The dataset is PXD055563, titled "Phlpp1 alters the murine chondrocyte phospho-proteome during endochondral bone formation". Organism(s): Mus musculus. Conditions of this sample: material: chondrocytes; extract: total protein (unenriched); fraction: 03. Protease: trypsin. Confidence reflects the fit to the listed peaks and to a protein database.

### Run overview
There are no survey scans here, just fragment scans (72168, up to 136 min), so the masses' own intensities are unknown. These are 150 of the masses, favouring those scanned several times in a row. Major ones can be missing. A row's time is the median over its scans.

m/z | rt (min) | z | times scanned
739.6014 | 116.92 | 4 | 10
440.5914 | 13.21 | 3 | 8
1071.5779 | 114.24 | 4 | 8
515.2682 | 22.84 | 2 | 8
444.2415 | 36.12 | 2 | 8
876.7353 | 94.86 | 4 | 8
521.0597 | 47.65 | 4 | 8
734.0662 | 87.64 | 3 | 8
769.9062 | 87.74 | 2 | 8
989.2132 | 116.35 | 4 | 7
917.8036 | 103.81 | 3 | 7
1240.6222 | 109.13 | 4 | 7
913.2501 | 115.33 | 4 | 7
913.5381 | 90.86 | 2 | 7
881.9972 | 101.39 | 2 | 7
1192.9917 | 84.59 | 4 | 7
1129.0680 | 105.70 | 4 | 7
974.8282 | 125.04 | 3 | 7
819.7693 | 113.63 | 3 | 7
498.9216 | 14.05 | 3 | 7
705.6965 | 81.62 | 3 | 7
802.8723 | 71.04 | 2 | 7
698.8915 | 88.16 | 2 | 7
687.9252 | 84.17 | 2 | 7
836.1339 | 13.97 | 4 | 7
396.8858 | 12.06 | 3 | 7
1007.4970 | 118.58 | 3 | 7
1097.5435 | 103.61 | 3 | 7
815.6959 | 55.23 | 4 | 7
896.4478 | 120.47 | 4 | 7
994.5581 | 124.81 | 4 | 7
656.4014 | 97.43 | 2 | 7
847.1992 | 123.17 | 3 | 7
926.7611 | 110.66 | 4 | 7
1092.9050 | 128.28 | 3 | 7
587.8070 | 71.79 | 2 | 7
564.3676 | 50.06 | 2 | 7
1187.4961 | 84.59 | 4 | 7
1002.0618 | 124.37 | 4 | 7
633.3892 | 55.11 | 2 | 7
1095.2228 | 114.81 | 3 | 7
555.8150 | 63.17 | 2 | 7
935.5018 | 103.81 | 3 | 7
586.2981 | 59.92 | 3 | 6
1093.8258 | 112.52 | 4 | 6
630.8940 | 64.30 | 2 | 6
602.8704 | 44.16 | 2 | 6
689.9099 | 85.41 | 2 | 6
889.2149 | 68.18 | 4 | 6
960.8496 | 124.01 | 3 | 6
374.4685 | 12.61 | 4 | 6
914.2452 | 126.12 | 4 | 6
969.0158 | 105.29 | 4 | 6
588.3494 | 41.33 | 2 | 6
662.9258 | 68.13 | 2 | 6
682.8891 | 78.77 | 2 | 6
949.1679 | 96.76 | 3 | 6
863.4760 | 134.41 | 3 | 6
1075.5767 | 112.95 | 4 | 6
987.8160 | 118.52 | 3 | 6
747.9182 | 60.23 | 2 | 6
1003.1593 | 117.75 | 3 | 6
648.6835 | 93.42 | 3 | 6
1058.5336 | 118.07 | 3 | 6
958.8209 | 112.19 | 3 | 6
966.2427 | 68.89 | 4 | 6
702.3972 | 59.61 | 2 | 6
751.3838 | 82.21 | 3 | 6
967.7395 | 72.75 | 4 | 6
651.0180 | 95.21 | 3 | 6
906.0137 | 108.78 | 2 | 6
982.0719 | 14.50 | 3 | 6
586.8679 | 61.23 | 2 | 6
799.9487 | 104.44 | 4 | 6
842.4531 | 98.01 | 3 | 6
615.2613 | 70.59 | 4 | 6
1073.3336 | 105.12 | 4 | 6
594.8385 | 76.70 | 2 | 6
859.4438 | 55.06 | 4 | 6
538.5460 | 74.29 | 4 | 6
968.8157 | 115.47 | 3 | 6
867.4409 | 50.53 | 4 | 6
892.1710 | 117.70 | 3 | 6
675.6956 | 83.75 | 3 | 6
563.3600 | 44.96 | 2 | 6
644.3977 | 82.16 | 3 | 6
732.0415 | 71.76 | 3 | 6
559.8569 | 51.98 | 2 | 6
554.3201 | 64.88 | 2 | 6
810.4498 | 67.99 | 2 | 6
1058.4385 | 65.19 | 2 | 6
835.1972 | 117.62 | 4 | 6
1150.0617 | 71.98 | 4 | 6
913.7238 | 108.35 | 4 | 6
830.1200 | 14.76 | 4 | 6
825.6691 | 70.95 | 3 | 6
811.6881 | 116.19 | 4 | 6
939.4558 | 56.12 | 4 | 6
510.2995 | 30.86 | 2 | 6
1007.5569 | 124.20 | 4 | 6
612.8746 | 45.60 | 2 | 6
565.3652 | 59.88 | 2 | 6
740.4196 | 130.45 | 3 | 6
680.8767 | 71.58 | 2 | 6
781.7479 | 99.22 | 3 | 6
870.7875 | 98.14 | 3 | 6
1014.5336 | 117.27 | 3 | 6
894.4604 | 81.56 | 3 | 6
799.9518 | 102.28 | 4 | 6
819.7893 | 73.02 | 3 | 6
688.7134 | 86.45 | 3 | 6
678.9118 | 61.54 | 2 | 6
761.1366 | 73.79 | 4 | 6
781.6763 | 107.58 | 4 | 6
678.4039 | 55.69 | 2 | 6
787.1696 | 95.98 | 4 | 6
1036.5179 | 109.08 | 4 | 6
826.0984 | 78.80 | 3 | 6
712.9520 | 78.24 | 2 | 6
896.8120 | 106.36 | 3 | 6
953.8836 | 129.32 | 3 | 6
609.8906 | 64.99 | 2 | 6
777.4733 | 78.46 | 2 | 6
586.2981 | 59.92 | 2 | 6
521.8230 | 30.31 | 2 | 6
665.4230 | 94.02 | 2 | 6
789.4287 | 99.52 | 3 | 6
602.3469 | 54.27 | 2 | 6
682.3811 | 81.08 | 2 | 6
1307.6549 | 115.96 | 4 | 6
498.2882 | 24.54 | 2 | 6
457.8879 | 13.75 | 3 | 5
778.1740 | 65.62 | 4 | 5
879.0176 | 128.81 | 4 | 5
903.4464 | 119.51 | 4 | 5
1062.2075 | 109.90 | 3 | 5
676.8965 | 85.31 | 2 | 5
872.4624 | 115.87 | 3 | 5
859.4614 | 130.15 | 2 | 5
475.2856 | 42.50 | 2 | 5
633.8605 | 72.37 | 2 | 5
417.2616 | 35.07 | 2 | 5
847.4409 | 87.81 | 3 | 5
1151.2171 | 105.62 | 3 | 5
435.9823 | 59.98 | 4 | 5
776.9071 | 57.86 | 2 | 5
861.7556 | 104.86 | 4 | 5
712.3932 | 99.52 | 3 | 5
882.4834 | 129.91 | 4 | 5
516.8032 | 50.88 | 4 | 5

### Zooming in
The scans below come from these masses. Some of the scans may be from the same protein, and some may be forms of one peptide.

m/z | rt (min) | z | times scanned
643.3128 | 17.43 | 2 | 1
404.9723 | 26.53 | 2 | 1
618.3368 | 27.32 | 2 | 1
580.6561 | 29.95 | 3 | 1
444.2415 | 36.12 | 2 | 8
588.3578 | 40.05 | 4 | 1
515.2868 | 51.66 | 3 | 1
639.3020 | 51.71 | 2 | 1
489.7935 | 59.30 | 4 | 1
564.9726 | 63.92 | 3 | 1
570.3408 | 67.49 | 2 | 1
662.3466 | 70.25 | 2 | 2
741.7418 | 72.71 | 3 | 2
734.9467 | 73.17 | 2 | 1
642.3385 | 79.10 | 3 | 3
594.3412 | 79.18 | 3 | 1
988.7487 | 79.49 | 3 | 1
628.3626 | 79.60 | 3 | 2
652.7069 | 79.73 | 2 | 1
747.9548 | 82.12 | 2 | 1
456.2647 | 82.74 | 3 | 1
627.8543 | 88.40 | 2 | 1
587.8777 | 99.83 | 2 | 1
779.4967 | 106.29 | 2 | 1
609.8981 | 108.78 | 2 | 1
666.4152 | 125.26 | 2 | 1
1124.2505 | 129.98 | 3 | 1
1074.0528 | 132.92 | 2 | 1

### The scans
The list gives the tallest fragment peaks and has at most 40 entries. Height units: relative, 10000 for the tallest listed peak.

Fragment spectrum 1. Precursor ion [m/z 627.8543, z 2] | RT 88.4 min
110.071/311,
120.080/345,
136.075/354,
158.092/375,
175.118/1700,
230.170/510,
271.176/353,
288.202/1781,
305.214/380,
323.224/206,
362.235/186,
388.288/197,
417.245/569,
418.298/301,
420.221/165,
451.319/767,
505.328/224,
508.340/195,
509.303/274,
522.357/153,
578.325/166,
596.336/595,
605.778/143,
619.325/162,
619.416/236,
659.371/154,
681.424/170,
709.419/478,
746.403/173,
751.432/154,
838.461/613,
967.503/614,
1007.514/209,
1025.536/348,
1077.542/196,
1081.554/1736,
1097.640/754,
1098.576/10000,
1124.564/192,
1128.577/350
Suggested sequence: (tmtpro)-GFSLEELR - firm
Source protein: Large ribosomal subunit protein eL13 (Rpl13, P47963)
Explained peaks:
288.202,y2
175.118,y1
967.503,b6
838.461,b5
596.336,b3
417.245,y3
709.419,b4
305.214,intact tag
158.092,y1-NH3
271.176,y2-NH3
120.080,Imm-F
509.303,b2
362.235,b1
746.403,y6
681.424,a4
578.325,b3-H2O
659.371,y5

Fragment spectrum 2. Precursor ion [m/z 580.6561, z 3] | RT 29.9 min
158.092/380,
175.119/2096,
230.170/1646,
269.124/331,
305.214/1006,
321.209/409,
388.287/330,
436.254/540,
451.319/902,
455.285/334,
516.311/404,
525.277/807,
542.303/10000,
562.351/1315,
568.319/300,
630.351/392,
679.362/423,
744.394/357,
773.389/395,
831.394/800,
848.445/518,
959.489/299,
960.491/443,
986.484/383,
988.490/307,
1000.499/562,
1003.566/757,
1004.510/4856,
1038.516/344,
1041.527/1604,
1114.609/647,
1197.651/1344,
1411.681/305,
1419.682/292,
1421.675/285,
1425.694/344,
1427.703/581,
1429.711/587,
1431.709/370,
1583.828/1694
Suggested sequence: (tmtpro)-K(tmtpro)GDSSDPAAQR - good
Source protein: Transcription termination factor 2 (Ttf2, Q5NC05)
Explained peaks:
542.303,y5
175.119,y1
305.214,intact tag
525.277,y5-NH3
831.394,y8
158.092,y1-NH3
455.285,b3++

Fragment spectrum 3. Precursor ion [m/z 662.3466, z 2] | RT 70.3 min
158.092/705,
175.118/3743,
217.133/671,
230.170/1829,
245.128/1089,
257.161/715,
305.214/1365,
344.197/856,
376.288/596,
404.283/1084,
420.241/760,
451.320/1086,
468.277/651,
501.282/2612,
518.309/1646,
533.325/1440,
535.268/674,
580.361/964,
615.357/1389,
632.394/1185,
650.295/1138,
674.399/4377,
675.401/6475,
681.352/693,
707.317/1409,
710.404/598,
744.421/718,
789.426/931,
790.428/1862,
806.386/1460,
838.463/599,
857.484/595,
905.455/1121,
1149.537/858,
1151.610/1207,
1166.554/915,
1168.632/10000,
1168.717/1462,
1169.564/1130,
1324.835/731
Suggested sequence: (tmtpro)-DDN(deam)GVPFVR - firm
Source protein: Fructose-bisphosphate aldolase C (Aldoc, P05063)
Explained peaks:
674.399,y6
175.118,y1
501.282,y4-NH3
518.309,y4
806.386,b5
707.317,b4
305.214,intact tag
650.295,b3
789.426,y7
344.197,internal VPF
420.241,b1
257.161,y2-NH3
158.092,y1-NH3
535.268,b2

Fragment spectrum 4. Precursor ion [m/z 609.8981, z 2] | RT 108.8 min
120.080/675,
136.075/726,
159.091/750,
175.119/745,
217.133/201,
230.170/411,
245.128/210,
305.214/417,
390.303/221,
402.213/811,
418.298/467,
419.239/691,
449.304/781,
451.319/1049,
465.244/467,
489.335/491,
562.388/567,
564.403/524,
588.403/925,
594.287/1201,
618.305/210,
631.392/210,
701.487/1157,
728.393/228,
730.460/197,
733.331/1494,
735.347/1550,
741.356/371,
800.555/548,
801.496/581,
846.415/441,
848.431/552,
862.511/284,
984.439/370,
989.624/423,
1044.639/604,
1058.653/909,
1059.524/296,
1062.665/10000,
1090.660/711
Suggested sequence: (tmtpro)-LAVLVPFR - firm
Source protein: Beta-1,4-galactosyltransferase 7 (B4galt7, Q8R087)
Explained peaks:
701.487,b4
588.403,b3
402.213,y3-NH3
175.119,y1
419.239,y3
120.080,Imm-F
801.496,y7
800.555,b5
489.335,b2
418.298,b1
305.214,intact tag
390.303,a1
631.392,y5
730.460,y6

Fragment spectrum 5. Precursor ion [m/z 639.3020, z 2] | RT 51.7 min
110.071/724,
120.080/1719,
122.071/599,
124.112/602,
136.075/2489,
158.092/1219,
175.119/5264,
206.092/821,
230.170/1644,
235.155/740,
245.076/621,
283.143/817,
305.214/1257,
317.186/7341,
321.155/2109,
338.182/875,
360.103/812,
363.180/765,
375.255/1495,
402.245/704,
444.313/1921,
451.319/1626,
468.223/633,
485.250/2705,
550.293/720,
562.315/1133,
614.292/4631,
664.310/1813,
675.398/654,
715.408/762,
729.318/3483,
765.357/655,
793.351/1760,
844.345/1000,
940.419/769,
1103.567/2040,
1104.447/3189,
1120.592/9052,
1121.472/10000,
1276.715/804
Suggested sequence: (tmtpro)-EDDEFYR - firm
Source protein: Beta-1,4-galactosyltransferase 7 (B4galt7, Q8R087)
Explained peaks:
175.119,y1
614.292,y4
729.318,y5
485.250,y3
136.075,Imm-Y
321.155,y2-NH3
664.310,b3
793.351,b4
120.080,Imm-F
305.214,intact tag
158.092,y1-NH3
844.345,y6
338.182,y2
360.103,internal DDE
940.419,b5
765.357,a4
468.223,y3-NH3

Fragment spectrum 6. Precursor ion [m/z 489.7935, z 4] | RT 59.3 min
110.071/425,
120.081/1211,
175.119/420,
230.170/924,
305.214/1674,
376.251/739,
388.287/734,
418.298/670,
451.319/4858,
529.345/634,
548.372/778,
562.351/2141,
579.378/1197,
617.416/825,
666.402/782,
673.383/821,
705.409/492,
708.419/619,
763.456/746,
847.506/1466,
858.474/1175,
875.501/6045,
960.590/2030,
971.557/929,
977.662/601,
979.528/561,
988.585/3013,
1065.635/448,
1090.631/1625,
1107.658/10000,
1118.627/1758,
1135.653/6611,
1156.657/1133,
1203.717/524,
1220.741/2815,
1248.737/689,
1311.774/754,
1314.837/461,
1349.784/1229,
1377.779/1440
Suggested sequence: (tmtpro)-RREELFIEQK(tmtpro) - firm
Source protein: U3 small nucleolar RNA-associated protein NOL7 (Nol7, Q9D7Z3)
Explained peaks:
1107.658,a6
1135.653,b6
875.501,b4
451.319,y1
988.585,b5
1220.741,a7
562.351,y2-NH3
960.590,a5
1118.627,b6-NH3
305.214,intact tag
847.506,a4
1377.779,b8
1349.784,a8
120.081,Imm-F
579.378,y2
858.474,b4-NH3
971.557,b5-NH3
617.416,b2
1248.737,b7
708.419,y3

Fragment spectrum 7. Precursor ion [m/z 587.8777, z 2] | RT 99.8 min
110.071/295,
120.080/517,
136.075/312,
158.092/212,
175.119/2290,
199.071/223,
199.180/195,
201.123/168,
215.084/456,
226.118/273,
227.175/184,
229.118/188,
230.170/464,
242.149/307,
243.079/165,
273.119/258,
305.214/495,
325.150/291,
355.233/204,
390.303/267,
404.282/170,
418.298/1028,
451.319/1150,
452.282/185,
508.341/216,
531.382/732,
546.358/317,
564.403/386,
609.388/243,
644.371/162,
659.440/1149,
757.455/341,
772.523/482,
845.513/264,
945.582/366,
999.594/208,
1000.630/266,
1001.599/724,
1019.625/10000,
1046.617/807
Suggested sequence: (tmtpro)-LLQIIDR - firm
Source protein: Beta-catenin-like protein 1 (Ctnnbl1, Q9CWL8)
Explained peaks:
175.119,y1
659.440,b3
418.298,b1
531.382,b2
305.214,intact tag
772.523,b4
757.455,y6
390.303,a1
1000.630,b6
273.119,y2-NH3
158.092,y1-NH3
355.233,internal LQI
644.371,y5

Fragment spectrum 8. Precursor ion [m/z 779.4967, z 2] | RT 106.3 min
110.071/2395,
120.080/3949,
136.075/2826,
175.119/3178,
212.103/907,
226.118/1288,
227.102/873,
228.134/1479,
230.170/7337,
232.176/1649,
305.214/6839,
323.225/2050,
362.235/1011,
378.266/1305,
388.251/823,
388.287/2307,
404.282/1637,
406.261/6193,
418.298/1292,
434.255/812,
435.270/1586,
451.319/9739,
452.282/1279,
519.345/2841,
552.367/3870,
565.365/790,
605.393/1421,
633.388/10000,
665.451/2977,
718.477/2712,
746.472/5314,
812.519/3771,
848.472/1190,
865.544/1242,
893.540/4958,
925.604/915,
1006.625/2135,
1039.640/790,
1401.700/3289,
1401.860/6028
Suggested sequence: (tmtpro)-TLNIFLTK(tmtpro) - firm
Source protein: Serine/threonine-protein kinase Nek9 (Nek9, Q8K1R7)
Explained peaks:
633.388,b3
451.319,y1
305.214,intact tag
406.261,b1
746.472,b4
893.540,b5
120.080,Imm-F
552.367,y2
812.519,y4
665.451,y3
519.345,b2
718.477,a4
1006.625,b6
228.134,internal LN
605.393,a3
378.266,a1
865.544,a5
925.604,y5
1039.640,y6

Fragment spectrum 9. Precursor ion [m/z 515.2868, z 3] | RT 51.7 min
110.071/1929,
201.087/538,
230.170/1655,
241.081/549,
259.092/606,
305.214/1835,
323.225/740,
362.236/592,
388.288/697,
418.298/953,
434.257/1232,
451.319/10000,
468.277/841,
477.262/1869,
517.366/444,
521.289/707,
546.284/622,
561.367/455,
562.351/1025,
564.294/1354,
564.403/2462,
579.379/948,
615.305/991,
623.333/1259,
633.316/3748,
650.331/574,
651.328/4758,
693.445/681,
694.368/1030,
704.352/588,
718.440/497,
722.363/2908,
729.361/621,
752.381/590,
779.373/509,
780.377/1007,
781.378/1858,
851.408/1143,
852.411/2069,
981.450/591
Suggested sequence: (tmtpro)-GDSSAEELK(tmtpro) - firm
Source protein: Large ribosomal subunit protein eL13 (Rpl13, P47963)
Explained peaks:
451.319,y1
651.328,b4
633.316,b4-H2O
722.363,b5
564.403,y2
477.262,b2
305.214,intact tag
564.294,b3
623.333,a4
851.408,b6
694.368,a5
693.445,y3
546.284,b3-H2O
259.092,internal EE
362.236,b1
704.352,b5-H2O
241.081,internal EE-H2O
201.087,internal AE

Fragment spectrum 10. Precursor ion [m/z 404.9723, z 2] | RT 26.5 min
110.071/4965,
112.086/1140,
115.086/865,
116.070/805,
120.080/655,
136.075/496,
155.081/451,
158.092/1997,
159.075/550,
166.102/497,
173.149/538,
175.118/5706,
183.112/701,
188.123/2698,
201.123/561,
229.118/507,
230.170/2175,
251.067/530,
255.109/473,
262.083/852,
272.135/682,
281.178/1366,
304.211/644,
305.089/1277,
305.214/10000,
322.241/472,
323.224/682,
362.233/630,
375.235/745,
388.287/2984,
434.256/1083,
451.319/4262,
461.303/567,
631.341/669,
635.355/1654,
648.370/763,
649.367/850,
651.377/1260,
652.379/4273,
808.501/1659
Suggested sequence: no peptide assigned

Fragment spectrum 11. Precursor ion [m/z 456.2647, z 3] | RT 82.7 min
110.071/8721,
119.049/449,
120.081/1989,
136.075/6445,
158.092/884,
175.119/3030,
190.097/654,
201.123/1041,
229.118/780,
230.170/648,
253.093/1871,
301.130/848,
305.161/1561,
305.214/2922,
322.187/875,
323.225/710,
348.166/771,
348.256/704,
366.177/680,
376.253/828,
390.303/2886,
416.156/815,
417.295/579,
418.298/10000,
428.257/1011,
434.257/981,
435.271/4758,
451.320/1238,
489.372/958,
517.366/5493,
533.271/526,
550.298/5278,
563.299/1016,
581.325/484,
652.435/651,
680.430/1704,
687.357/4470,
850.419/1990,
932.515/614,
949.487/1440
Suggested sequence: (tmtpro)-LVYHDLFR - firm
Source protein: Elongator complex protein 5 (Elp5, Q99L85)
Explained peaks:
418.298,b1
110.071,Imm-H
136.075,Imm-Y
517.366,b2
550.298,y4
435.271,y3
687.357,y5
175.119,y1
305.214,intact tag
390.303,a1
850.419,y6
120.081,Imm-F
253.093,internal HD
680.430,b3
305.161,y2-NH3
949.487,y7
201.123,internal DL-CO
489.372,a2
158.092,y1-NH3
322.187,y2
301.130,internal YH
416.156,internal YHD
229.118,internal DL
366.177,internal HDL
652.435,a3
932.515,b5
533.271,y4-NH3

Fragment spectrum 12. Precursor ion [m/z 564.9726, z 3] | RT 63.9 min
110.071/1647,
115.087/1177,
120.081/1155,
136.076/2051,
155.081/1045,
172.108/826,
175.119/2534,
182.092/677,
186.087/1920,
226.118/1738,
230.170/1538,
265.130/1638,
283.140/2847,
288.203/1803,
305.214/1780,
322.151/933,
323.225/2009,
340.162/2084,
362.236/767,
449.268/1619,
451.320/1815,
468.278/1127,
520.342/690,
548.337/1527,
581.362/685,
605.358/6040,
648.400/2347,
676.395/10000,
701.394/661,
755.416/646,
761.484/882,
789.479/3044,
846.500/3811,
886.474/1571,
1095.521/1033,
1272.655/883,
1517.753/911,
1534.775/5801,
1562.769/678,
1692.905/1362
Suggested sequence: (tmtpro)-YIYNREEFVR - fair
Source protein: MHC class II antigen (H2-Ab, Q5XQJ4), if the peptide is right
Explained peaks:
175.119,y1
136.076,Imm-Y
305.214,intact tag
1692.905,precursor
120.081,Imm-F
468.278,b1
1095.521,y8-NH3
1272.655,b7
581.362,b2

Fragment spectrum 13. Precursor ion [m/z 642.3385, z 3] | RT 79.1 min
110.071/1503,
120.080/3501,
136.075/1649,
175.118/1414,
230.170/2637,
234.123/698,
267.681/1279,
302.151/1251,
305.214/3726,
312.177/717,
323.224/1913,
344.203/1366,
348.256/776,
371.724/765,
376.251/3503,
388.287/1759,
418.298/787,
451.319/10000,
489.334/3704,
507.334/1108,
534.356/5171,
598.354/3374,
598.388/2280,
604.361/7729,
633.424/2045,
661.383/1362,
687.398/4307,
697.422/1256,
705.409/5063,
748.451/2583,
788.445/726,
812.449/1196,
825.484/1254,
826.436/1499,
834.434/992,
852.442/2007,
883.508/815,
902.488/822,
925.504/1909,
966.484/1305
Suggested sequence: (tmtpro)-ALDTM(ox)NFDVM(ox)K(tmtpro) - firm
Source protein: Polyadenylate-binding protein (Pabpc4, Q6PHQ9)
Explained peaks:
451.319,y1
604.361,b3
534.356,y2-CH4SO
705.409,b4
687.398,b4-H2O
305.214,intact tag
489.334,b2
376.251,b1
120.080,Imm-F
598.354,y2
748.451,y4-CH4SO
633.424,y3-CH4SO
852.442,b5
966.484,b6
697.422,y3
812.449,y4
834.434,b5-H2O
902.488,b6-CH4SO
348.256,a1
788.445,b5-CH4SO

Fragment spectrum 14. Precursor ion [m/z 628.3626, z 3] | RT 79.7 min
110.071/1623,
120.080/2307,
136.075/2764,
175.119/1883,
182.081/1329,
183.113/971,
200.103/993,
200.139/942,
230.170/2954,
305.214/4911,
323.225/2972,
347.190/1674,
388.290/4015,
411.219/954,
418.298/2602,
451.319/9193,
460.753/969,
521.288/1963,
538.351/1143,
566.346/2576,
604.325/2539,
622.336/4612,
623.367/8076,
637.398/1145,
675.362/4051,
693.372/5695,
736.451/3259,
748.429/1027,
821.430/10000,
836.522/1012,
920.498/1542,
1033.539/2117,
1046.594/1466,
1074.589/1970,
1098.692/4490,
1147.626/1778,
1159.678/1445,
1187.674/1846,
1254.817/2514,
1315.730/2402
Suggested sequence: (tmtpro)-SETAQVNLLGDK(tmtpro) - firm
Source protein: Peptide-N(4)-(N-acetyl-beta-glucosaminyl)asparagine amidase (Ngly1, Q9JI78)
Explained peaks:
821.430,b5
451.319,y1
623.367,y3
693.372,b4
305.214,intact tag
622.336,b3
675.362,b4-H2O
736.451,y4
566.346,y2
604.325,b3-H2O
521.288,b2
1147.626,b8
920.498,b6
200.103,internal AQ

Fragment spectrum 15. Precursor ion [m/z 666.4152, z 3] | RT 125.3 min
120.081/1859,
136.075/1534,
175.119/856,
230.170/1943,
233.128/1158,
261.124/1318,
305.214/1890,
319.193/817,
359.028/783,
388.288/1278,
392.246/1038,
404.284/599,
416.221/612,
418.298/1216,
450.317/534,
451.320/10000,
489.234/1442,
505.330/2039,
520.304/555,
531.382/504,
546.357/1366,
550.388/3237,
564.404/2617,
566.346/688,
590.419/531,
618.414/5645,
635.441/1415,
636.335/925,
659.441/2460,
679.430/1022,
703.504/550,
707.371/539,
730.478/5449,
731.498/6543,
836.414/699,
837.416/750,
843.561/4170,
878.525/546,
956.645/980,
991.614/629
Suggested sequence: (tmtpro)-LGALALIYNEALK(tmtpro) - firm
Source protein: Protein S100-A6 (S100a6, P14069)
Explained peaks:
451.320,y1
618.414,y3-NH3
730.478,b5
843.561,b6
564.404,y2
659.441,b4
305.214,intact tag
136.075,Imm-Y
635.441,y3
546.357,b3
418.298,b1
956.645,b7
878.525,y5

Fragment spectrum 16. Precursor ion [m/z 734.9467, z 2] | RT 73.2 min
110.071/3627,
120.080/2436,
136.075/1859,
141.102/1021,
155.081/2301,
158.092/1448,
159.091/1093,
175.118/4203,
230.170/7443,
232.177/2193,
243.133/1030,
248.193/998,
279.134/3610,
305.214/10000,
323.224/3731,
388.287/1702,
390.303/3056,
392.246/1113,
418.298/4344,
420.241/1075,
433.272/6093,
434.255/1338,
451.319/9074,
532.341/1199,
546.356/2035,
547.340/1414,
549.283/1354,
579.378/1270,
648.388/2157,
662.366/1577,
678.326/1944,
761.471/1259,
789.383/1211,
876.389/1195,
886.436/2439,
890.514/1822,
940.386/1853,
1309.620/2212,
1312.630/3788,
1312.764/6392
Suggested sequence: (tmtpro)-IETLEQK(tmtpro) - firm
Source protein: Histone-lysine N-methyltransferase SETD2 (Setd2, E9Q5F9)
Explained peaks:
305.214,intact tag
451.319,y1
418.298,b1
390.303,a1
648.388,b3
890.514,b5
547.340,b2
579.378,y2
761.471,b4

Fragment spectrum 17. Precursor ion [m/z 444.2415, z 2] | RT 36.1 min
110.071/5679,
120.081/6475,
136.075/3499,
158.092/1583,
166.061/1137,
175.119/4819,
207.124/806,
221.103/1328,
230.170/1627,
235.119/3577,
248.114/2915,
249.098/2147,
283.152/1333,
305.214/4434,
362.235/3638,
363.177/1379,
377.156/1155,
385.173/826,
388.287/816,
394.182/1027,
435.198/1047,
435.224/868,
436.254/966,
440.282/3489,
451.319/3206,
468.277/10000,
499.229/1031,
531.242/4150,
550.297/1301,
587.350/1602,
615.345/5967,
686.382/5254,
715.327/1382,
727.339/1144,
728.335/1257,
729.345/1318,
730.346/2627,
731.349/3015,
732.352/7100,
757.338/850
Suggested sequence: none found

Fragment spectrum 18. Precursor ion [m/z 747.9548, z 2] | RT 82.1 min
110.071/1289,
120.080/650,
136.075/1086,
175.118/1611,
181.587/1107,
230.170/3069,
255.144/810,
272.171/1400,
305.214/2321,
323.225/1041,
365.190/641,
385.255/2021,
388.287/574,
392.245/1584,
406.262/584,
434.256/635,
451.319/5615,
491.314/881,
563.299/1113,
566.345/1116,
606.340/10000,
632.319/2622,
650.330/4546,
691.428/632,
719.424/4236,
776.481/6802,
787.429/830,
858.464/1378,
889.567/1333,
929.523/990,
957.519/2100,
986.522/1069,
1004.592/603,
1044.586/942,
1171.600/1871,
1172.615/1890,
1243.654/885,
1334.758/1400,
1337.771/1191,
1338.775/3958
Suggested sequence: (tmtpro)-TAELPLDK(tmtpro) - firm
Source protein: Metal-response element-binding transcription factor 2 (Mtf2, Q02395)
Explained peaks:
606.340,b3
776.481,y4
451.319,y1
719.424,b4
305.214,intact tag
889.567,y5
566.345,y2
1044.586,b7
691.428,a4
406.262,b1
Probably co-isolated: (tmtpro)-EESPPLIGQQATVSDIPR (3+, m/z 747.74): y1 175.118, y2 272.171, y3 385.255, b2 563.299, b3 650.330, y7 787.429, y8 858.464, b6 957.519, y9 986.522, y11 1171.600

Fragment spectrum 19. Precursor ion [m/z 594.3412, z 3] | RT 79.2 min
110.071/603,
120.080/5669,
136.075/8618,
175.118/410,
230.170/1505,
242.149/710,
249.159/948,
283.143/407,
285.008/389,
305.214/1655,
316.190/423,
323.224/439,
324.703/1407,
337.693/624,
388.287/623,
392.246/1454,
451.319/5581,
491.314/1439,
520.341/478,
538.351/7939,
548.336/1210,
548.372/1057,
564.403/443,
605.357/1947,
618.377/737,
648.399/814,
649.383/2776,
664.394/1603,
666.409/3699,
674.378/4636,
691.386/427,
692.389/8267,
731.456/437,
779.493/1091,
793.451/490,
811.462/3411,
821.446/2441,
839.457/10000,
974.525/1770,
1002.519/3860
Suggested sequence: (tmtpro)-SVGGSFYLQSK(tmtpro) - firm
Source protein: Mitochondrial import inner membrane translocase subunit TIM16 (Pam16, Q9CQV1)
Explained peaks:
839.457,b6
136.075,Imm-Y
692.389,b5
538.351,y2
120.080,Imm-F
451.319,y1
674.378,b5-H2O
1002.519,b7
666.409,y3
811.462,a6
649.383,y3-NH3
821.446,b6-H2O
605.357,b4
974.525,a7
305.214,intact tag
664.394,a5
392.246,b1
491.314,b2
324.703,y3-H2O++
548.336,b3
779.493,y4
648.399,y3-H2O
242.149,internal LQ
520.341,a3

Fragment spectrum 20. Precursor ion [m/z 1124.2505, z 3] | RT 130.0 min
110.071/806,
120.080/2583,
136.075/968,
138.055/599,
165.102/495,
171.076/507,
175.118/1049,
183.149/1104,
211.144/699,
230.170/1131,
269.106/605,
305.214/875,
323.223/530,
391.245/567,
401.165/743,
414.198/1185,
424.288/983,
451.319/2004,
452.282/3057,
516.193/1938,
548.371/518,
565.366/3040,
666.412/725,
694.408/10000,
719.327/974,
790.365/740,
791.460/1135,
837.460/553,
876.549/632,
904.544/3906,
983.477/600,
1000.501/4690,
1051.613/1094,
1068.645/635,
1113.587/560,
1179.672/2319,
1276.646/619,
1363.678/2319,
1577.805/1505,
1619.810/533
Suggested sequence: (tmtpro)-FLEPIFQPTSDDVTISYLPLAHMFER - firm
Source protein: Long-chain-fatty-acid--CoA ligase 5 (Acsl5, Q8JZR0)
Explained peaks:
694.408,b3
1000.501,y8
904.544,b5
452.282,b1
565.366,b2
120.080,Imm-F
1179.672,b7
1363.678,y11
516.193,internal PTSDD
1577.805,y13
414.198,internal QPTS
791.460,b4
183.149,internal PI-CO
1051.613,b6
175.118,y1
424.288,a1
719.327,y5
136.075,Imm-Y
305.214,intact tag
110.071,Imm-H
401.165,internal PTSD
790.365,y6
666.412,a3
211.144,internal PI
876.549,a5
1276.646,y10
269.106,internal HM
983.477,y8-NH3
1113.587,y9

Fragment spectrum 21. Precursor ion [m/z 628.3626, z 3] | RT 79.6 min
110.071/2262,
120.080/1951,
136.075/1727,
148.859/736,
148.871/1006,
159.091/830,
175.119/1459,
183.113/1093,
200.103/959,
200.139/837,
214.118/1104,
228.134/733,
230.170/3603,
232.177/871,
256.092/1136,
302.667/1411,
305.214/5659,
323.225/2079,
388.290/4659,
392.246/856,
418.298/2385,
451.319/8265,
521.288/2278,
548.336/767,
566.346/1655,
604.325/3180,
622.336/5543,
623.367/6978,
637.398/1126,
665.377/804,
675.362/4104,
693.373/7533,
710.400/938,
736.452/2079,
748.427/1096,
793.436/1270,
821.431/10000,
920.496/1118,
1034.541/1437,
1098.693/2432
Same precursor as scan 14 and at about the same time. Recurring here: scan 14's b3, b4, b5, b6, y1, y2, y3 and y4.
Suggested sequence: (tmtpro)-SETAQVNLLGDK(tmtpro) - firm
Source protein: Peptide-N(4)-(N-acetyl-beta-glucosaminyl)asparagine amidase (Ngly1, Q9JI78)
Explained peaks:
821.431,b5
451.319,y1
693.373,b4
623.367,y3
305.214,intact tag
622.336,b3
675.362,b4-H2O
604.325,b3-H2O
521.288,b2
736.452,y4
566.346,y2
1034.541,b7
793.436,a5
920.496,b6
214.118,internal VN
200.103,internal AQ
392.246,b1
200.139,internal QV-CO
665.377,a4
548.336,y2-H2O
228.134,internal QV

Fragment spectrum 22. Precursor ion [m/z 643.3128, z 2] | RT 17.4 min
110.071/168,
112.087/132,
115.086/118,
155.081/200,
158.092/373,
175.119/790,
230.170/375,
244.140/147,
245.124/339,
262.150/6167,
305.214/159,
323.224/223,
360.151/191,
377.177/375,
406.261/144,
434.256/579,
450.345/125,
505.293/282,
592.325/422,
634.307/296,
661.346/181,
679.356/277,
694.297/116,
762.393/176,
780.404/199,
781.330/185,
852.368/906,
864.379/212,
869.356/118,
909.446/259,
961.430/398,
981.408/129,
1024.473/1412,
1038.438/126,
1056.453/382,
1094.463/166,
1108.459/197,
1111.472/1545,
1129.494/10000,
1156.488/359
Suggested sequence: (tmtpro)-EASSTEDSR - firm
Source protein: Serine/threonine-protein kinase LMTK2 (Lmtk2, Q3TYD6)
Explained peaks:
262.150,y2
1024.473,b7
852.368,y8
175.119,y1
434.256,b1
592.325,b3
377.177,y3
158.092,y1-NH3
245.124,y2-NH3
634.307,precursor-H2O++
505.293,b2
679.356,b4
909.446,b6
780.404,b5
360.151,y3-NH3
781.330,y7
661.346,b4-H2O
762.393,b5-H2O
305.214,intact tag
244.140,y2-H2O
406.261,a1
112.087,Imm-R-NH3
694.297,y6

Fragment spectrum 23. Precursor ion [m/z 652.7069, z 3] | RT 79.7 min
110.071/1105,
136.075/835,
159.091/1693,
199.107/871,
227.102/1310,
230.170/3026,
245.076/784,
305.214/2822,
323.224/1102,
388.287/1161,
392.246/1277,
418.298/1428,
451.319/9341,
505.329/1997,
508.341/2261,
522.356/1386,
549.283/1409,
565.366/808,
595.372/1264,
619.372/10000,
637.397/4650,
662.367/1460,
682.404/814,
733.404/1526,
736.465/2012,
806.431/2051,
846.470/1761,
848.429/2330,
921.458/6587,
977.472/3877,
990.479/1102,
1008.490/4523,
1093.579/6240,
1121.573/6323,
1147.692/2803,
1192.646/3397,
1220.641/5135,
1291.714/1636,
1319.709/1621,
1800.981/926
Suggested sequence: (tmtpro)-RTEDDSLVVWK(tmtpro) - firm
Source protein: Serine/threonine-protein kinase Nek9 (Nek9, Q8K1R7)
Explained peaks:
451.319,y1
921.458,b5
1121.573,b7
1093.579,a7
1220.641,b8
637.397,y2
1008.490,b6
1192.646,a8
305.214,intact tag
806.431,b4
736.465,y3
159.091,Imm-W
1291.714,a9
1319.709,b9
990.479,b6-H2O
245.076,internal ED
Probably co-isolated: (tmtpro)-DELADEIANSSGK(tmtpro) (3+, m/z 653.02): y2 508.341, b2 549.283, y3 595.372, b3 662.367, y4 682.404, b4 733.404, b5 848.429, b6 977.472

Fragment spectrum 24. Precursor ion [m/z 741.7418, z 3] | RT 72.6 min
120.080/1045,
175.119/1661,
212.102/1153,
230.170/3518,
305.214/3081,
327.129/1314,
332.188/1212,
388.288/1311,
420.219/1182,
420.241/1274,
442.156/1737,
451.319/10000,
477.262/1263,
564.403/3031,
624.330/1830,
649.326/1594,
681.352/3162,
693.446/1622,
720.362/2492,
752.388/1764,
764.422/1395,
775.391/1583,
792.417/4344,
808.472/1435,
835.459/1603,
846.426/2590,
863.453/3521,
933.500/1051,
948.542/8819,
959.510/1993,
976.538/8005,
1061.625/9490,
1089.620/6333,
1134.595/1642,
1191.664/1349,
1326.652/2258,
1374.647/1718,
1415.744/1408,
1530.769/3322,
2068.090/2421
Suggested sequence: (tmtpro)-SRDEALLPNDDELK(tmtpro) - firm
Source protein: Peptide-N(4)-(N-acetyl-beta-glucosaminyl)asparagine amidase (Ngly1, Q9JI78)
Explained peaks:
451.319,y1
1061.625,a7
948.542,a6
976.538,b6
1089.620,b7
792.417,b4
863.453,b5
1530.769,b11
305.214,intact tag
564.403,y2
846.426,b5-NH3
959.510,b6-NH3
442.156,internal PNDD
1134.595,y7
693.446,y3
835.459,a5
775.391,b4-NH3
808.472,y4
1415.744,b10
764.422,a4
327.129,internal PND
332.188,b3++
212.102,internal PN

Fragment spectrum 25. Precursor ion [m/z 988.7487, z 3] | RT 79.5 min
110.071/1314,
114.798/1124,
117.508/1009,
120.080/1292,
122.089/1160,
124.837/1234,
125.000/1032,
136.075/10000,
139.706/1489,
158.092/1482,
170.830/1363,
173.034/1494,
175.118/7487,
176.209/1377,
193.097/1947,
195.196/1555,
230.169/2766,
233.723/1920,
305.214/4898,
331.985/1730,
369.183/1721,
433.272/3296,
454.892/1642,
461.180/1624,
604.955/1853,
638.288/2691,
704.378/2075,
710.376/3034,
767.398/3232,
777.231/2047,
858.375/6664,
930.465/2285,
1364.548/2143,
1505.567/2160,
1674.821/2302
Suggested sequence: (tmtpro)-GAYGGGYGGYDDYGGYNDGYGFGSDR - good
Source protein: Heterogeneous nuclear ribonucleoprotein H2 (Hnrnph2, P70333)
Explained peaks:
136.075,Imm-Y
175.118,y1
858.375,y8
305.214,intact tag
433.272,b2
767.398,b6
710.376,b5
638.288,y6
930.465,b7
1364.548,y13
158.092,y1-NH3
120.080,Imm-F

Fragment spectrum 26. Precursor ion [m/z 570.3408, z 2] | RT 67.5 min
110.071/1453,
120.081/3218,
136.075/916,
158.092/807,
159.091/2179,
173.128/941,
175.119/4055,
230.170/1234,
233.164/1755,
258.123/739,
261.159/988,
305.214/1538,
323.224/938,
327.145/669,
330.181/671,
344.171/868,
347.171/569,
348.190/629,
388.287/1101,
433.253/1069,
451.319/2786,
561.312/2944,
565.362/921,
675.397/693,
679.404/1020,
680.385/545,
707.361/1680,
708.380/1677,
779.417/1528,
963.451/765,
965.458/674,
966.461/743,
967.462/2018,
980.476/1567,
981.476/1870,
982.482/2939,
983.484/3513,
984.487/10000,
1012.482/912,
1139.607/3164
Suggested sequence: FLSLNNK(tmtpro) - tentative
Source protein: U3 small nucleolar RNA-associated protein NOL7 (Nol7, Q9D7Z3), if the peptide is right
Explained peaks:
120.081,Imm-F
451.319,y1
233.164,a2
305.214,intact tag
679.404,y3
261.159,b2
565.362,y2
330.181,b3-H2O
348.190,b3

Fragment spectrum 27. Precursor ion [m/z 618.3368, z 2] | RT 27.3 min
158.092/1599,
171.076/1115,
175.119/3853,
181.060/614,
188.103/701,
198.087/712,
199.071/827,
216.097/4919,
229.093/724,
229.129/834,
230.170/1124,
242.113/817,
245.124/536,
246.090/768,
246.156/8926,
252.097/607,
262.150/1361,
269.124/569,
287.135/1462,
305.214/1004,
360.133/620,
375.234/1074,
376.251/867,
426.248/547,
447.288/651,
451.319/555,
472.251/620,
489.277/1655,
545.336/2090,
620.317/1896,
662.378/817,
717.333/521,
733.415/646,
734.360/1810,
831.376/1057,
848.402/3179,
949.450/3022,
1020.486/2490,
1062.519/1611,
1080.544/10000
Suggested sequence: (tmtpro)-AASQAAADAR - firm
Source protein: Mitochondrial import inner membrane translocase subunit TIM16 (Pam16, Q9CQV1)
Explained peaks:
246.156,y2
175.119,y1
158.092,y1-NH3
287.135,internal ASQ
305.214,intact tag
376.251,b1
229.129,y2-NH3
662.378,b4
447.288,b2
733.415,b5
269.124,internal ASQ-H2O

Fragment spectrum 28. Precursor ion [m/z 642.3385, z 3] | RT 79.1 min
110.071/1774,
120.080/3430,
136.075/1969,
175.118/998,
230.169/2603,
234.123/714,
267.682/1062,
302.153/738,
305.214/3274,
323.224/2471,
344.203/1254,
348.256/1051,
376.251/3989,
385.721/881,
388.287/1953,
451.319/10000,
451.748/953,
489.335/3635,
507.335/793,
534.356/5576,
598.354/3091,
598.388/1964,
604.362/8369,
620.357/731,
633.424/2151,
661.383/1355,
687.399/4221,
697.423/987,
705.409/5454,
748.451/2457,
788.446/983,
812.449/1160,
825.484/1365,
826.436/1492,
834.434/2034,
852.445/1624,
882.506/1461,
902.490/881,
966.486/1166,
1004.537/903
Same precursor as scan 13 and at about the same time. Recurring here: that scan's b3, b4, b5, b6, y1, y2, y3 and y4.
Suggested sequence: (tmtpro)-ALDTM(ox)NFDVM(ox)K(tmtpro) - firm
Source protein: Polyadenylate-binding protein (Pabpc4, Q6PHQ9)
Explained peaks:
451.319,y1
604.362,b3
534.356,y2-CH4SO
705.409,b4
687.399,b4-H2O
376.251,b1
489.335,b2
120.080,Imm-F
305.214,intact tag
598.354,y2
748.451,y4-CH4SO
633.424,y3-CH4SO
834.434,b5-H2O
852.445,b5
966.486,b6
812.449,y4
348.256,a1
697.423,y3
788.446,b5-CH4SO
902.490,b6-CH4SO

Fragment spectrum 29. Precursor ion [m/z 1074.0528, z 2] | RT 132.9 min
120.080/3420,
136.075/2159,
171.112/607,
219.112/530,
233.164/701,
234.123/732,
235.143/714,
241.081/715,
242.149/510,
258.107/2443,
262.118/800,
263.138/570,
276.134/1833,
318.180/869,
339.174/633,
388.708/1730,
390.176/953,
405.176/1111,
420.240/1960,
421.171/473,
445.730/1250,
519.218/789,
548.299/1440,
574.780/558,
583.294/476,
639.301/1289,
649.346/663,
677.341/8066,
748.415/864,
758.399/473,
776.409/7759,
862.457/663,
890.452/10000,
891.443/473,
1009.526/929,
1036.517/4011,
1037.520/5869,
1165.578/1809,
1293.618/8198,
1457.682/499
Suggested sequence: (tmtpro)-DQEVNFQEYVAFLGAL - firm
Source protein: Protein S100-A6 (S100a6, P14069)
Explained peaks:
890.452,b5
677.341,b3
776.409,b4
1037.520,b6
120.080,Imm-F
258.107,internal QE
136.075,Imm-Y
420.240,b1
276.134,internal FQ
1165.578,b7
548.299,b2
405.176,internal FQE
390.176,internal NFQ
1009.526,a6
318.180,internal VAF
748.415,a4
262.118,internal NF
519.218,internal NFQE
234.123,internal NF-CO
235.143,internal YV-CO
649.346,a3
862.457,a5
171.112,internal VA
263.138,internal YV
219.112,internal AF
242.149,y3-H2O
1457.682,b9
421.171,internal QEY
758.399,b4-H2O

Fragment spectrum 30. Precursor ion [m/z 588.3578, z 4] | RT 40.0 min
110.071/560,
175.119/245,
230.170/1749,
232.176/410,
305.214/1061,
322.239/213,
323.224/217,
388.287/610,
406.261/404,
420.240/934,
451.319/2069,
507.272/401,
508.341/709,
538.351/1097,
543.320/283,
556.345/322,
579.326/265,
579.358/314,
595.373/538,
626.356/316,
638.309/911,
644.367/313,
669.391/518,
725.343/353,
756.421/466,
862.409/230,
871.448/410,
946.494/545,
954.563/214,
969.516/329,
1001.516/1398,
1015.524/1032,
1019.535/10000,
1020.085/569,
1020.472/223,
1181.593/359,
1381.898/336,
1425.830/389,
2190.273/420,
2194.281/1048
Suggested sequence: (tmtpro)-K(tmtpro)K(tmtpro)PDSDTSQK(tmtpro) - good
Source protein: Isoform 2 of Aspartyl/asparaginyl beta-hydroxylase (Asph, Q8BSY0-2) (or a close relative)
Explained peaks:
451.319,y1
305.214,intact tag
1181.593,y8
1381.898,b4
969.516,y6

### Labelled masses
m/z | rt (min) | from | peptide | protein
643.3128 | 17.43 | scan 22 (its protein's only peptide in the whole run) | (tmtpro)-EASSTEDSR | Lmtk2 (rests on one peptide)
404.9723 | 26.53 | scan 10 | unassigned | -
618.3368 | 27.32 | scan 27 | (tmtpro)-AASQAAADAR | Pam16
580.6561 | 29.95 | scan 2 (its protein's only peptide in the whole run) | (tmtpro)-K(tmtpro)GDSSDPAAQR | Ttf2 (rests on one peptide)
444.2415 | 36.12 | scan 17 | unassigned | -
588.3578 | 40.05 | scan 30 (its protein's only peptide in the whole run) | (tmtpro)-K(tmtpro)K(tmtpro)PDSDTSQK(tmtpro) | Asph (or a close relative) (rests on one peptide)
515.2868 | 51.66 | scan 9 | (tmtpro)-GDSSAEELK(tmtpro) | Rpl13
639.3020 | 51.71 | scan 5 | (tmtpro)-EDDEFYR | B4galt7
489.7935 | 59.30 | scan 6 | (tmtpro)-RREELFIEQK(tmtpro) | Nol7
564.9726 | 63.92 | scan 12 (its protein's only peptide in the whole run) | (tmtpro)-YIYNREEFVR (uncertain) | H2-Ab, if the peptide is right (rests on one peptide)
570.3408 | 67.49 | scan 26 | FLSLNNK(tmtpro) (uncertain) | Nol7, if the peptide is right
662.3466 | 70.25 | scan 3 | (tmtpro)-DDN(deam)GVPFVR | Aldoc
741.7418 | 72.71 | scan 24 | (tmtpro)-SRDEALLPNDDELK(tmtpro) | Ngly1
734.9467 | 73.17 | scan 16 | (tmtpro)-IETLEQK(tmtpro) | Setd2
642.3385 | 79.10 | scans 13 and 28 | (tmtpro)-ALDTM(ox)NFDVM(ox)K(tmtpro) | Pabpc4
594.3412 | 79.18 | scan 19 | (tmtpro)-SVGGSFYLQSK(tmtpro) | Pam16
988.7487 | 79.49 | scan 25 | (tmtpro)-GAYGGGYGGYDDYGGYNDGYGFGSDR | Hnrnph2
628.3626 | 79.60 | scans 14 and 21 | (tmtpro)-SETAQVNLLGDK(tmtpro) | Ngly1
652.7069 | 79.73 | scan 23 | (tmtpro)-RTEDDSLVVWK(tmtpro) | Nek9
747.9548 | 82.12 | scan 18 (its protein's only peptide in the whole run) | (tmtpro)-TAELPLDK(tmtpro) | Mtf2 (rests on one peptide)
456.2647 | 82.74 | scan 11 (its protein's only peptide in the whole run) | (tmtpro)-LVYHDLFR | Elp5 (rests on one peptide)
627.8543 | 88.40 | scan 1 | (tmtpro)-GFSLEELR | Rpl13
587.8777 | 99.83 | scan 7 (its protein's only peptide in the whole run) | (tmtpro)-LLQIIDR | Ctnnbl1 (rests on one peptide)
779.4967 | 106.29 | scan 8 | (tmtpro)-TLNIFLTK(tmtpro) | Nek9
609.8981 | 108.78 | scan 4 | (tmtpro)-LAVLVPFR | B4galt7
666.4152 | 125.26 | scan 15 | (tmtpro)-LGALALIYNEALK(tmtpro) | S100a6
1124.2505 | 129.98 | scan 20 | (tmtpro)-FLEPIFQPTSDDVTISYLPLAHMFER | Acsl5
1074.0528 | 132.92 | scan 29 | (tmtpro)-DQEVNFQEYVAFLGAL | S100a6

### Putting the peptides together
- Scans 1 and 9: 2 peptides of Large ribosomal subunit protein eL13 (Rpl13, P47963). These scans cover residues 75-82 and 137-145 of its 211 residues.
- Scans 4 and 5: 2 peptides of Beta-1,4-galactosyltransferase 7 (B4galt7, Q8R087). These scans cover residues 95-102 and 227-233 of its 327 residues.
- Scans 8 and 23: 2 peptides of Serine/threonine-protein kinase Nek9 (Nek9, Q8K1R7). These scans cover residues 71-81 and 179-186 of its 984 residues.
- Scans 14, 21 and 24: 2 peptides of Peptide-N(4)-(N-acetyl-beta-glucosaminyl)asparagine amidase (Ngly1, Q9JI78). These scans cover residues 256-269 and 584-595 of its 651 residues.
- Scans 15 and 29: 2 peptides of Protein S100-A6 (S100a6, P14069). These scans cover residues 65-89 of its 89 residues.
- Scans 19 and 27: 2 peptides of Mitochondrial import inner membrane translocase subunit TIM16 (Pam16, Q9CQV1). These scans cover residues 29-38 and 87-97 of its 125 residues.